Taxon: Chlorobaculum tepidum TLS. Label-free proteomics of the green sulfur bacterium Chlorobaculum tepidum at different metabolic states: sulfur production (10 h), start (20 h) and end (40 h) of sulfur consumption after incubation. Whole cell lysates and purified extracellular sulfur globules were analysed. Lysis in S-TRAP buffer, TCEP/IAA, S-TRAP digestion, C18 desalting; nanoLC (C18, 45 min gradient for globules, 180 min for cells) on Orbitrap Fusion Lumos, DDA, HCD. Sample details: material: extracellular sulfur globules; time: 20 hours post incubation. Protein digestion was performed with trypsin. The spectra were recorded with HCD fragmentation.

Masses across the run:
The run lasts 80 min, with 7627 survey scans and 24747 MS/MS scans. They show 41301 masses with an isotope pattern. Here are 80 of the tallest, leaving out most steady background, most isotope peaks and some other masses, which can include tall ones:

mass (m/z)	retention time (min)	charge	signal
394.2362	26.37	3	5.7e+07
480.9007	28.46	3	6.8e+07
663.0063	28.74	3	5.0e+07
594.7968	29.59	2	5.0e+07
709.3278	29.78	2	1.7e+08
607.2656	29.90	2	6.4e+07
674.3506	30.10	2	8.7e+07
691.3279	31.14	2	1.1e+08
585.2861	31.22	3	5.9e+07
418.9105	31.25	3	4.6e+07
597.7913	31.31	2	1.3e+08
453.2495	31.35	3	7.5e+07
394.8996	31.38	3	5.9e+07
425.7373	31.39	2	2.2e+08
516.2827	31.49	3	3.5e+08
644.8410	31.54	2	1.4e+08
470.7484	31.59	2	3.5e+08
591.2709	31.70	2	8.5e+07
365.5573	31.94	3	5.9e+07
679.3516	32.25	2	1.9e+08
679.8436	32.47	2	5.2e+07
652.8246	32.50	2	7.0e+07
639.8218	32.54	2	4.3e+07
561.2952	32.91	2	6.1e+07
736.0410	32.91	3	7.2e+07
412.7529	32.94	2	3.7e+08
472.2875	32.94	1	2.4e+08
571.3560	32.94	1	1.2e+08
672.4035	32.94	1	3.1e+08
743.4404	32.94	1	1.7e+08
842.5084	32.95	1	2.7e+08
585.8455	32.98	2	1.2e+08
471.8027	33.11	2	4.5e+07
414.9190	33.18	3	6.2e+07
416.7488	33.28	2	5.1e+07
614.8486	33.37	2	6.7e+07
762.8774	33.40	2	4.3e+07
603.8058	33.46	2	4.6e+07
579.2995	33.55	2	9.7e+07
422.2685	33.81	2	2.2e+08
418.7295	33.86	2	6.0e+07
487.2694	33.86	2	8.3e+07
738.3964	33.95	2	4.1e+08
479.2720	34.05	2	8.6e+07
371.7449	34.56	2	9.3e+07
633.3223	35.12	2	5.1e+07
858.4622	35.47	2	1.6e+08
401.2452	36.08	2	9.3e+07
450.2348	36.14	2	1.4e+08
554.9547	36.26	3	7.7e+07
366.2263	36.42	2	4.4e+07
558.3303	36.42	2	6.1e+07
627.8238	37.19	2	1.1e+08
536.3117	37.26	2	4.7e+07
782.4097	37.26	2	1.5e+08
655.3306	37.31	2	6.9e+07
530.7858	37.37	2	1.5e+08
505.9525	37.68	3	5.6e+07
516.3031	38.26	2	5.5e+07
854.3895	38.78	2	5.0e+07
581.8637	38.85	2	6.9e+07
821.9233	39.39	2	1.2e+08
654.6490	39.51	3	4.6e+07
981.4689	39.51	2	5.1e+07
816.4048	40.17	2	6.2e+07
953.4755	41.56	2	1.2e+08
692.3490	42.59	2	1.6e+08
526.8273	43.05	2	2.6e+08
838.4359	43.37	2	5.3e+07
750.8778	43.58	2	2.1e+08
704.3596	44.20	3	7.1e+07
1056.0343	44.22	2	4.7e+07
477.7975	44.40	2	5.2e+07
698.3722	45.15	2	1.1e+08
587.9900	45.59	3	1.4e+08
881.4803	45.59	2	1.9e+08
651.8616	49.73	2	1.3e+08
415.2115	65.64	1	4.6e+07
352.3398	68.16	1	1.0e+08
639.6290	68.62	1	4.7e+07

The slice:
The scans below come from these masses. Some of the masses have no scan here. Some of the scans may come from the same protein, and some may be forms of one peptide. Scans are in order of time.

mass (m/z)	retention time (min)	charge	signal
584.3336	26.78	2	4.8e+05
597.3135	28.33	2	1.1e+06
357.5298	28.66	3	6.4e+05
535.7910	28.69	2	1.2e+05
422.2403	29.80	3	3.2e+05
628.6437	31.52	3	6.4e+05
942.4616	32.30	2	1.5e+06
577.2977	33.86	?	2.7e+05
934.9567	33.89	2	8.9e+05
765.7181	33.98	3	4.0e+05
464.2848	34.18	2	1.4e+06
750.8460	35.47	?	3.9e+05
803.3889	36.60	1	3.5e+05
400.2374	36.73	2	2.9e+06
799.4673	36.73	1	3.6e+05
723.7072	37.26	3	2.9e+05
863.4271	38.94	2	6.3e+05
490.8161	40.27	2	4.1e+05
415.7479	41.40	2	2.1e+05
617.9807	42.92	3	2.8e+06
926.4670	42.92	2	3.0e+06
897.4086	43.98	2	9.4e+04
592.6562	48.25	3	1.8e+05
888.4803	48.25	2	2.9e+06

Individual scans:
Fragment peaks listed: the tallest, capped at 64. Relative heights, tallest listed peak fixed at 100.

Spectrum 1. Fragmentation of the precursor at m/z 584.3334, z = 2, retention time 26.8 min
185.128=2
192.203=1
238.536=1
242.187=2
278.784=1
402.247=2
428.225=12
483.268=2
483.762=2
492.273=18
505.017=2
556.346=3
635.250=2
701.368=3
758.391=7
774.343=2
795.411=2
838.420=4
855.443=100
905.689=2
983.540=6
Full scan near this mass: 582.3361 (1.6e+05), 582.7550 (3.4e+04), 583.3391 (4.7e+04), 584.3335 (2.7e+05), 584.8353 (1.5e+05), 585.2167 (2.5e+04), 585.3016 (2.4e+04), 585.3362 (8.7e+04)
Assigned peaks: 185.128 b2 | 242.187 int. IK | 402.247 y4 | 428.225 y9++ | 483.762 y10-NH3++ | 492.273 y10++ | 701.368 y7 | 758.391 y8 | 838.420 y9-NH3 | 855.443 y9 | 983.540 y10
Best hit: AIKPGNNAGLGR [90%]

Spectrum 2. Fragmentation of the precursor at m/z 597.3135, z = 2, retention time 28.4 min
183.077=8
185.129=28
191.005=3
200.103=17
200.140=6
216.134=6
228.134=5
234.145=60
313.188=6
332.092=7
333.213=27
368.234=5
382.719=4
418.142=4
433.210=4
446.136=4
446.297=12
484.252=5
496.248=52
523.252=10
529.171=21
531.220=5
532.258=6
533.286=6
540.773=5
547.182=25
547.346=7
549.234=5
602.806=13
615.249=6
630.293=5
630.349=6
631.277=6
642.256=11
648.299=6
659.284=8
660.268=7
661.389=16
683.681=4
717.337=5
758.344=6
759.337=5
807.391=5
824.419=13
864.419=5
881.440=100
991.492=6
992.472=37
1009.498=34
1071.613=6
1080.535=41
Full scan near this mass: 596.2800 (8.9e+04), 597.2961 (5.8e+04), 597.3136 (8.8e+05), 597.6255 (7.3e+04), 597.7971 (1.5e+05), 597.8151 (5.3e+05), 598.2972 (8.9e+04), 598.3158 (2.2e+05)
Assigned peaks: 185.129 b2 | 200.103 int. AQ | 216.134 y2-H2O | 234.145 y2 | 313.188 b3 | 333.213 y3 | 446.297 y4 | 496.248 y9-H2O++ | 532.258 y10-NH3++ | 540.773 y10++ | 547.346 y5 | 661.389 y6 | 807.391 y7-NH3 | 824.419 y7 | 864.419 y8-NH3 | 881.440 y8 | 991.492 y9-H2O | 992.472 y9-NH3 | 1009.498 y9 | 1080.535 y10
Best hit: IAQGM[Dioxidation]NTLVSK [90%]

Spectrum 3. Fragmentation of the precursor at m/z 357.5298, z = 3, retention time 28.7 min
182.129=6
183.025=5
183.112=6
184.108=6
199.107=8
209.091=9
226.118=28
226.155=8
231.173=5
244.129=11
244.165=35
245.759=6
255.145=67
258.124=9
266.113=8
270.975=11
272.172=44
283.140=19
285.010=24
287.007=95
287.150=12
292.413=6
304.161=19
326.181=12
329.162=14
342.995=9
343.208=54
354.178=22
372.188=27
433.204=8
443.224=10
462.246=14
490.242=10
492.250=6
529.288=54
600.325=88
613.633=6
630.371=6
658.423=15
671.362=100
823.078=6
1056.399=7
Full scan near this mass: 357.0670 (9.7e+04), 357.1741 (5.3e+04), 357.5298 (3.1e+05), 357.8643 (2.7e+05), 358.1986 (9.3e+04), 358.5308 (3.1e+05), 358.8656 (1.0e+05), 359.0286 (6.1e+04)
Assigned peaks: 244.129 a3 | 255.145 y2-NH3 | 258.124 int. AW | 272.172 y2 | 326.181 y3-NH3 | 329.162 int. AAW | 343.208 y3 | 372.188 int. GDKA | 529.288 y4 | 600.325 y5 | 671.362 y6
Best hit: VGDKAAWAPR [99%]

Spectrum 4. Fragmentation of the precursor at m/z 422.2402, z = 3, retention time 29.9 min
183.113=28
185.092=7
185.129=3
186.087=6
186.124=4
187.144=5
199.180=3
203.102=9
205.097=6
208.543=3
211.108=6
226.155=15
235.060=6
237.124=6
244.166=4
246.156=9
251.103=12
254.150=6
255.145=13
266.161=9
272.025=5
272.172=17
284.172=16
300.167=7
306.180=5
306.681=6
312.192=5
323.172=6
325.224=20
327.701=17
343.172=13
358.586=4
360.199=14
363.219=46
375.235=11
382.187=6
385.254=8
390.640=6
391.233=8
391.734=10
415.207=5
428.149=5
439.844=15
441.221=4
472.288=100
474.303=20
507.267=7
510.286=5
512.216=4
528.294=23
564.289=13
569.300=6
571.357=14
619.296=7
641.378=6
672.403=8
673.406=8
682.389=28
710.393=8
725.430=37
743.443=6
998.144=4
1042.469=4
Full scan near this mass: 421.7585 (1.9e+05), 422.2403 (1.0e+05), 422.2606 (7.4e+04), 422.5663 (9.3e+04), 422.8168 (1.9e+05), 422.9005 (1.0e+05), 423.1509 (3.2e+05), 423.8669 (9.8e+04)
Assigned peaks: no assignments
Best hit: no reliable match

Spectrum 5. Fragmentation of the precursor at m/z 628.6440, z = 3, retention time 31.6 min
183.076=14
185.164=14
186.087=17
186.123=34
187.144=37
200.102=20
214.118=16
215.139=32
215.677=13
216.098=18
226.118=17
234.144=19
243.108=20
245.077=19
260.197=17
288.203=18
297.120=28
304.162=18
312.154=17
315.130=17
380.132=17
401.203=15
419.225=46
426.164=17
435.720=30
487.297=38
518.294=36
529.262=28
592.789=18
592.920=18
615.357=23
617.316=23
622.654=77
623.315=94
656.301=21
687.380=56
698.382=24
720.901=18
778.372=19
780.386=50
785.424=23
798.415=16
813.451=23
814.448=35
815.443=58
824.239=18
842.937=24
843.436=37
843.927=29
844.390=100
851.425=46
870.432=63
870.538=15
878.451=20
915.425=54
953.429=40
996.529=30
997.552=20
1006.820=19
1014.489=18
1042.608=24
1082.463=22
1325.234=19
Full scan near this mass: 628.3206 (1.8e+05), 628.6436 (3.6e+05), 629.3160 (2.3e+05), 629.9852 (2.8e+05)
Assigned peaks: 187.144 a2 | 215.139 b2 | 234.144 y2 | 243.108 int. GNA | 312.154 b3-H2O | 315.130 int. DAQ | 401.203 b4 | 419.225 y4 | 518.294 y5 | 529.262 b5 | 844.390 y7 | 870.432 b9 | 915.425 y8 | 1014.489 y9
Best hit: LTDAQVGNAVAYM[Dioxidation]VGQSK [90%]

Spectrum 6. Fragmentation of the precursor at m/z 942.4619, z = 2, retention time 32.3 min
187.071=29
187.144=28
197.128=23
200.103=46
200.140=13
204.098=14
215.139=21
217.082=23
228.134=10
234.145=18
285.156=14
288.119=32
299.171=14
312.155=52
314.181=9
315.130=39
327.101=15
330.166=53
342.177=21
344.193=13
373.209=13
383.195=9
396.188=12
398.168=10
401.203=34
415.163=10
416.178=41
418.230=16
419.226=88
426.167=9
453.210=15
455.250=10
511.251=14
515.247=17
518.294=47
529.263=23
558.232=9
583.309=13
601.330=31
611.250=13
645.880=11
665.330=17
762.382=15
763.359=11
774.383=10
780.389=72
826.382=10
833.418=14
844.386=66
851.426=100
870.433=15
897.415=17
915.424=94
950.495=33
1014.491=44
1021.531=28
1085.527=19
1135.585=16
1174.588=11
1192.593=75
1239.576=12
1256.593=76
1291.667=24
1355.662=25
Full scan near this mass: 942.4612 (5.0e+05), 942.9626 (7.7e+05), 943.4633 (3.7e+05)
Same neutral mass as scan 5, in a different charge state. Shared peaks include scan 5's b5, b9, y2, y4, y5, y7, y8 and y9.
Assigned peaks: 187.071 int. DA | 187.144 a2 | 197.128 b2-H2O | 200.103 int. AQ | 200.140 int. QV-CO | 215.139 b2 | 217.082 int. TD | 228.134 int. QV | 234.145 y2 | 285.156 int. QVG | 288.119 int. TDA | 299.171 int. AQV | 312.155 b3-H2O | 315.130 int. DAQ | 327.101 int. YM[Dioxidation] | 330.166 b3 | 342.177 int. VGNA | 344.193 y3-H2O | 373.209 a4 | 383.195 b4-H2O | 401.203 b4 | 416.178 int. TDAQ | 419.226 y4 | 426.167 int. YM[Dioxidation]V | 511.251 b5-H2O | 518.294 y5 | 529.263 b5 | 826.382 y7-H2O | 844.386 y7 | 870.433 b9 | 897.415 y8-H2O | 915.424 y8 | 1014.491 y9 | 1085.527 y10 | 1239.576 y12-NH3 | 1256.593 y12 | 1355.662 y13
Best hit: LTDAQVGNAVAYM[Dioxidation]VGQSK [90%]

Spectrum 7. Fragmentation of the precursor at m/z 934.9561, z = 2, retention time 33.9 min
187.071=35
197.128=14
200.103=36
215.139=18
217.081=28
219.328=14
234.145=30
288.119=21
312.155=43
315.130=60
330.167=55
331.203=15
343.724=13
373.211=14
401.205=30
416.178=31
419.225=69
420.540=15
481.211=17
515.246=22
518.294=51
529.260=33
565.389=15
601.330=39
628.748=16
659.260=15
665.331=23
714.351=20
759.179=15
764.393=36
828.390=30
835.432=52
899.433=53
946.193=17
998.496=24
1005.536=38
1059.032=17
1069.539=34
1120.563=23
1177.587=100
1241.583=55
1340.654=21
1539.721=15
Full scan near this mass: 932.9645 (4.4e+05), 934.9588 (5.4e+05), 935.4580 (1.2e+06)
Against scan 6, this peptide measures about 15.01 Da lighter. The peaks in common include scan 6's b2, b3, b4, b5, y2, y4 and y5. Shifted by that mass: scan 6's y12 to 1241.583, y13 to 1340.654.
Assigned peaks: 187.071 int. DA | 197.128 b2-H2O | 200.103 int. AQ | 215.139 b2 | 217.081 int. TD | 234.145 y2 | 288.119 int. TDA | 312.155 b3-H2O | 315.130 int. DAQ | 330.167 b3 | 373.211 a4 | 401.205 b4 | 416.178 int. TDAQ | 419.225 y4 | 481.211 int. VAYM[Oxidation] | 518.294 y5 | 529.260 b5 | 601.330 y6-CH4SO | 665.331 y6 | 764.393 y7-CH4SO | 828.390 y7 | 835.432 y8-CH4SO | 899.433 y8 | 998.496 y9 | 1005.536 y10-CH4SO | 1069.539 y10 | 1120.563 y11-CH4SO | 1177.587 y12-CH4SO | 1241.583 y12 | 1340.654 y13
Best hit: LTDAQVGN[Deamidated]AVAYM[Oxidation]VGQSK [98%]

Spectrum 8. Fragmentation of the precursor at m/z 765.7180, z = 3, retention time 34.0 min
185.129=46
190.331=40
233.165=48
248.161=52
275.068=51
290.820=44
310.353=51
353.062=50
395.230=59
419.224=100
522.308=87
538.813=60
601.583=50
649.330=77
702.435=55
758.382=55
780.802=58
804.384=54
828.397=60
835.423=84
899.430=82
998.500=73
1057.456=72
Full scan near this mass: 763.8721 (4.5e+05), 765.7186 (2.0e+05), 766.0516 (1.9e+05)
Against scan 7, the neutral mass is about 426.23 Da heavier. Recurring here: that scan's y4, y7, y8 and y9.
Assigned peaks: 419.224 y4 | 649.330 b14++ | 828.397 y7 | 899.430 y8 | 998.500 y9
Best hit: GGNAKLTDAQVGNAVAYM[Oxidation]VGQSK [60%]; or other [40%]

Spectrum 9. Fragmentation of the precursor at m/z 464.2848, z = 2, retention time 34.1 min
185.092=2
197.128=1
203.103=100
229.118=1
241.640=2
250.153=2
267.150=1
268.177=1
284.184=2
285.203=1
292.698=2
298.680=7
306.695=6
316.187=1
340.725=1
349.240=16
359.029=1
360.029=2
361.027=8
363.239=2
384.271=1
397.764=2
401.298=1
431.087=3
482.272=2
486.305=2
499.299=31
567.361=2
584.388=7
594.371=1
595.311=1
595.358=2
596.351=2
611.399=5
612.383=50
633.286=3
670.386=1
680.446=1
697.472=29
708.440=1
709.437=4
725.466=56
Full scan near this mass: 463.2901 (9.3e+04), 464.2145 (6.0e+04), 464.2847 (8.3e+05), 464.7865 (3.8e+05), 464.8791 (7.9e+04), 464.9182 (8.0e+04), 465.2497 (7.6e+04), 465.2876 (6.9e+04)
Assigned peaks: 185.092 y2-H2O | 203.103 y2 | 229.118 int. DI | 241.640 b4-NH3++ | 250.153 b4++ | 268.177 b2-NH3 | 285.203 b2 | 306.695 b5++ | 316.187 y3 | 363.239 b6++ | 384.271 b3 | 482.272 b4-NH3 | 499.299 b4 | 584.388 a5 | 594.371 b5-H2O | 595.358 b5-NH3 | 612.383 b5 | 697.472 a6 | 708.440 b6-NH3 | 725.466 b6
Best hit: KRVDIIPS [99%]

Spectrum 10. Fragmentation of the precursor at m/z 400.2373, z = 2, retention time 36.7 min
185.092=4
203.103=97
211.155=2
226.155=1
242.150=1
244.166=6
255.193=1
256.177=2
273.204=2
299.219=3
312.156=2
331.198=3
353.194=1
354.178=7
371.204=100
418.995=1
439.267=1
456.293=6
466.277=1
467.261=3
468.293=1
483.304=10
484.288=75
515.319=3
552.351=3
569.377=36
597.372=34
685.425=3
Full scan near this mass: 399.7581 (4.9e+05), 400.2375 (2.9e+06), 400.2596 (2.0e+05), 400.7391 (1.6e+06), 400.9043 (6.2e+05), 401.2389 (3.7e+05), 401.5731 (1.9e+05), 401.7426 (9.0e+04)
Against scan 9, this peptide measures about 128.10 Da lighter. Recurring here: scan 9's y2. Moved by the same mass: that scan's b3 to 256.177 (b2 here), b4 to 371.204 (b3 here), b5 to 484.288 (b4 here), b6 to 597.372 (b5 here).
Assigned peaks: 185.092 y2-H2O | 203.103 y2 | 256.177 b2 | 353.194 b3-H2O | 354.178 b3-NH3 | 371.204 b3 | 456.293 a4 | 466.277 b4-H2O | 467.261 b4-NH3 | 484.288 b4 | 569.377 a5 | 597.372 b5
Best hit: RVDIIPS [98%]

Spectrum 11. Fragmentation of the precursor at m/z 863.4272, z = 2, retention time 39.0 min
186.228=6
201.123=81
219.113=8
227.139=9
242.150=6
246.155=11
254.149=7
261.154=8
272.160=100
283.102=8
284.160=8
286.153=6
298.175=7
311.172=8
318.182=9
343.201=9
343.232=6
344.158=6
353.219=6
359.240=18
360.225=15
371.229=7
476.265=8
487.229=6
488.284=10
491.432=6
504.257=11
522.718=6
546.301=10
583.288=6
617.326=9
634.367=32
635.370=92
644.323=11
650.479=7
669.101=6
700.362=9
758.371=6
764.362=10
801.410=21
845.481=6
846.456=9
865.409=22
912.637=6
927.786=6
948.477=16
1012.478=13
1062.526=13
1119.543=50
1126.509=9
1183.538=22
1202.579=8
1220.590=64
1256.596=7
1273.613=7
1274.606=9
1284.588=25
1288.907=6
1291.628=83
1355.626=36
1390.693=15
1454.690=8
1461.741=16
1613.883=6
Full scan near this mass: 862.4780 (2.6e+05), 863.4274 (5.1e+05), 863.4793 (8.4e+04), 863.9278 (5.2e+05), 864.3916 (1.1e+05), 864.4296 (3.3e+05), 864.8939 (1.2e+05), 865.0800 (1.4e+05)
Assigned peaks: 201.123 b2 | 242.150 int. AVA | 246.155 y2 | 254.149 b3-H2O | 272.160 b3 | 343.232 a4 | 344.158 int. ATGN | 353.219 b4-H2O | 359.240 y3 | 371.229 b4 | 488.284 y4 | 617.326 y5 | 700.362 y6-CH4SO | 764.362 y6 | 801.410 y7-CH4SO | 865.409 y7 | 948.477 y8-CH4SO | 1012.478 y8 | 1062.526 y9-CH4SO | 1119.543 y10-CH4SO | 1126.509 y9 | 1183.538 y10 | 1220.590 y11-CH4SO | 1284.588 y11 | 1291.628 y12-CH4SO | 1355.626 y12 | 1390.693 y13-CH4SO | 1454.690 y13 | 1461.741 y14-CH4SO
Best hit: SIAVATGNFTM[Oxidation]EELAR [99%]

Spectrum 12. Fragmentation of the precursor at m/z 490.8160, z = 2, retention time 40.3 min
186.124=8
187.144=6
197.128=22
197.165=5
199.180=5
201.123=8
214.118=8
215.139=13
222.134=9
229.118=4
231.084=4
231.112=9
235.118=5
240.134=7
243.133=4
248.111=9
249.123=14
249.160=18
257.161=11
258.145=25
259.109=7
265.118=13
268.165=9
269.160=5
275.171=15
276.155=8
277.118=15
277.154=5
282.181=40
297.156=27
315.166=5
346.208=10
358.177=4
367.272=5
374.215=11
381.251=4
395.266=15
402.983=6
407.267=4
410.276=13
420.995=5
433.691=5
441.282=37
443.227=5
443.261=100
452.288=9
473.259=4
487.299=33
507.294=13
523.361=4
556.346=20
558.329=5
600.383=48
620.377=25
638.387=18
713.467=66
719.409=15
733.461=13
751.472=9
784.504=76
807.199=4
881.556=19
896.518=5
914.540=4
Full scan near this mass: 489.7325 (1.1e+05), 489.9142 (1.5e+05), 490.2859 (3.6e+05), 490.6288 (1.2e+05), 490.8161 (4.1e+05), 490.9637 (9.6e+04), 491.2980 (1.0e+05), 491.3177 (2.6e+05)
Assigned peaks: 197.128 b2 | 268.165 b3 | 282.181 int. PAL | 374.215 y3 | 381.251 b4 | 395.266 int. PALI | 441.282 y8++ | 487.299 y4 | 600.383 y5 | 713.467 y6 | 784.504 y7 | 881.556 y8
Best hit: VPALILQAR [99%]

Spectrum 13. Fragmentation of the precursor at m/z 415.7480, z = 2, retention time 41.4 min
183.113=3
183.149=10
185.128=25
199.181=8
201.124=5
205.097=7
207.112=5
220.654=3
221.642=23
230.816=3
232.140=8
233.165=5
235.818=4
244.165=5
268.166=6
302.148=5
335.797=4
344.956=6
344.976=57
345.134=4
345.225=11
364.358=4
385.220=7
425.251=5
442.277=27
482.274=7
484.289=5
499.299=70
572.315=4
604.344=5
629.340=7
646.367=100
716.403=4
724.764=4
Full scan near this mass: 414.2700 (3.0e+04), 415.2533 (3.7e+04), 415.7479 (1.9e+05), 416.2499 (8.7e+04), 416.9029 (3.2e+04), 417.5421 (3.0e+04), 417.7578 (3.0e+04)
Assigned peaks: 185.128 b2 | 205.097 int. FG | 221.642 y4++ | 232.140 y2 | 268.166 int. GPL | 302.148 int. FGP | 345.225 y3 | 425.251 y4-NH3 | 442.277 y4 | 482.274 y5-NH3 | 499.299 y5 | 629.340 y6-NH3 | 646.367 y6
Best hit: ALFGPLGR [99%]

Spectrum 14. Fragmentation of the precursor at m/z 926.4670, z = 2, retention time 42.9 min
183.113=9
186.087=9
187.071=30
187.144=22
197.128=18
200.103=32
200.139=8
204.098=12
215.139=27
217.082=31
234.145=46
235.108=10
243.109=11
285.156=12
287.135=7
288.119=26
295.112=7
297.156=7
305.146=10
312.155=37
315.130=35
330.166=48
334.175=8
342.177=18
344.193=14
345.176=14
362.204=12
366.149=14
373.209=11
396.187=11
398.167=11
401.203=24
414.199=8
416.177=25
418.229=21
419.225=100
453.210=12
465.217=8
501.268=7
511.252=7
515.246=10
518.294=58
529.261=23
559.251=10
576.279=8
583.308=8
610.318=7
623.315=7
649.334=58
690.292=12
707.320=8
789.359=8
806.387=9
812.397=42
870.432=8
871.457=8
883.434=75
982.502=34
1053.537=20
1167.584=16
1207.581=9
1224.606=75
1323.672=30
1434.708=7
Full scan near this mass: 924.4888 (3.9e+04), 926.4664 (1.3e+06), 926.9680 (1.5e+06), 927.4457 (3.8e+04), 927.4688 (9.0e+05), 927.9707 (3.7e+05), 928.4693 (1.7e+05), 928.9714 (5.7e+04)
Against scan 6, the neutral mass is about 31.99 Da lighter. The peaks in common include that scan's b2, b3, b4, b5, b9, y2, y4 and y5. Shifted by that mass: that scan's y7 to 812.397, y8 to 883.434, y9 to 982.502, y10 to 1053.537, y12 to 1224.606.
Assigned peaks: 186.087 int. NA | 187.071 int. DA | 187.144 a2 | 197.128 b2-H2O | 200.103 int. AQ | 215.139 b2 | 217.082 int. TD | 234.145 y2 | 235.108 int. AY | 243.109 int. GNA | 285.156 int. QVG | 288.119 int. TDA | 295.112 int. YM | 312.155 b3-H2O | 315.130 int. DAQ | 330.166 b3 | 334.175 int. VAY | 342.177 int. VGNA | 344.193 y3-H2O | 345.176 y3-NH3 | 362.204 y3 | 366.149 int. AYM | 373.209 a4 | 401.203 b4 | 414.199 int. DAQV | 416.177 int. TDAQ | 419.225 y4 | 465.217 int. VAYM | 501.268 y5-NH3 | 511.252 b5-H2O | 518.294 y5 | 529.261 b5 | 610.318 b6-H2O | 649.334 y6 | 812.397 y7 | 870.432 b9 | 883.434 y8 | 982.502 y9 | 1053.537 y10 | 1167.584 y11 | 1207.581 y12-NH3 | 1224.606 y12 | 1323.672 y13 | 1434.708 y14-NH3
Best hit: LTDAQVGNAVAYMVGQSK [99%]

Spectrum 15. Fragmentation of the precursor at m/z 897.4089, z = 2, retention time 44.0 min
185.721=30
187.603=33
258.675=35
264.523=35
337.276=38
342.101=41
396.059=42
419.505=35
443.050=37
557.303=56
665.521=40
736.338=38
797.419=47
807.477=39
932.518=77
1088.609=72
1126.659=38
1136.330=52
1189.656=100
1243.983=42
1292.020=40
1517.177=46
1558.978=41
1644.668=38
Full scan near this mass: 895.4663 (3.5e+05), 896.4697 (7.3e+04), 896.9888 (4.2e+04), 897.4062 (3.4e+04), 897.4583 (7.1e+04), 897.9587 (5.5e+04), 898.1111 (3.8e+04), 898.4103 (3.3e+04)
Assigned peaks: no assignments
Best hit: no confident match

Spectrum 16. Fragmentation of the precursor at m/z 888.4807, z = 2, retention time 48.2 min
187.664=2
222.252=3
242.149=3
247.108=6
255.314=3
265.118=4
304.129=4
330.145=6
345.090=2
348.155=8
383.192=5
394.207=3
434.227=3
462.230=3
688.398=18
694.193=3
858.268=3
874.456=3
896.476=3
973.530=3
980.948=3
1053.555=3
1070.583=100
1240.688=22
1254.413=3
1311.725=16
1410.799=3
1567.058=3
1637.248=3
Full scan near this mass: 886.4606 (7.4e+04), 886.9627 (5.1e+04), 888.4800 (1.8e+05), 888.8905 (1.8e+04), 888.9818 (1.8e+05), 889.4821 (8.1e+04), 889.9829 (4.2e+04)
Assigned peaks: 242.149 int. AGI | 247.108 b2-H2O | 265.118 b2 | 348.155 b3-H2O | 383.192 int. PVAD | 462.230 y4 | 688.398 y6 | 874.456 y8 | 973.530 b10 | 1053.555 y10-NH3 | 1070.583 y10 | 1240.688 y12 | 1311.725 y13 | 1410.799 y14
Best hit: YTTVAGIPVADLISAER [99%]

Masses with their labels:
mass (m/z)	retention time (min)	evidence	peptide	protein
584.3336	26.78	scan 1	AIKPGNNAGLGR	rpmA
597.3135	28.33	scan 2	IAQGM[Dioxidation]NTLVSK	CT0075
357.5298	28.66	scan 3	VGDKAAWAPR	CT0075
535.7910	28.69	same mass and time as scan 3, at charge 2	VGDKAAWAPR	CT0075
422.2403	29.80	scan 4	no label	-
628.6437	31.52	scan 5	LTDAQVGNAVAYM[Dioxidation]VGQSK	CT0075
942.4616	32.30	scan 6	LTDAQVGNAVAYM[Dioxidation]VGQSK	CT0075
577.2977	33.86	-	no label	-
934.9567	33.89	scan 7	LTDAQVGN[Deamidated]AVAYM[Oxidation]VGQSK	CT0075
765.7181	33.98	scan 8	GGNAKLTDAQVGNAVAYM[Oxidation]VGQSK (uncertain)	CT0075, if the peptide is right
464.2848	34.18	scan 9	KRVDIIPS	rpmA
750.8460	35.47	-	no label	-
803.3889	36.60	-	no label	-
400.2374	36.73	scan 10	RVDIIPS	rpmA
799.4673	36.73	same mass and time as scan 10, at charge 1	RVDIIPS	rpmA
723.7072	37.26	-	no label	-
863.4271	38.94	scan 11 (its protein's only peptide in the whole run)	SIAVATGNFTM[Oxidation]EELAR	Hydrolase, haloacid dehalogenase-like family (Q8KBS5) (rests on one peptide)
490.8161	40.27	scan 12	VPALILQAR	Lysophospholipase L2, putative (Q8KA96)
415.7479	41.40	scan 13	ALFGPLGR	Lysophospholipase L2, putative (Q8KA96)
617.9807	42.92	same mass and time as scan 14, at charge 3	LTDAQVGNAVAYMVGQSK	CT0075
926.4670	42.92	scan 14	LTDAQVGNAVAYMVGQSK	CT0075
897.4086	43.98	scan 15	no label	-
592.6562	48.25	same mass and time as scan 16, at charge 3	YTTVAGIPVADLISAER	mdh
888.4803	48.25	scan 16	YTTVAGIPVADLISAER	mdh

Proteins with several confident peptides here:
- Scans 1, 9 and 10: 3 peptides of Large ribosomal subunit protein bL27 (rpmA, Q8KCB7). These scans cover residues 44-55 and 77-84 of its 84 residues.
- Scans 2, 3, 5, 6, 7 and 14: 3 peptides of Cytochrome c-555 (CT0075, Q8KG93). These scans cover residues 50-70 and 91-108 of its 108 residues. Scan 8 may belong here too.
- Scans 12 and 13: 2 peptides of Lysophospholipase L2, putative (CT2271, Q8KA96). These scans cover residues 32-39 and 190-198 of its 265 residues.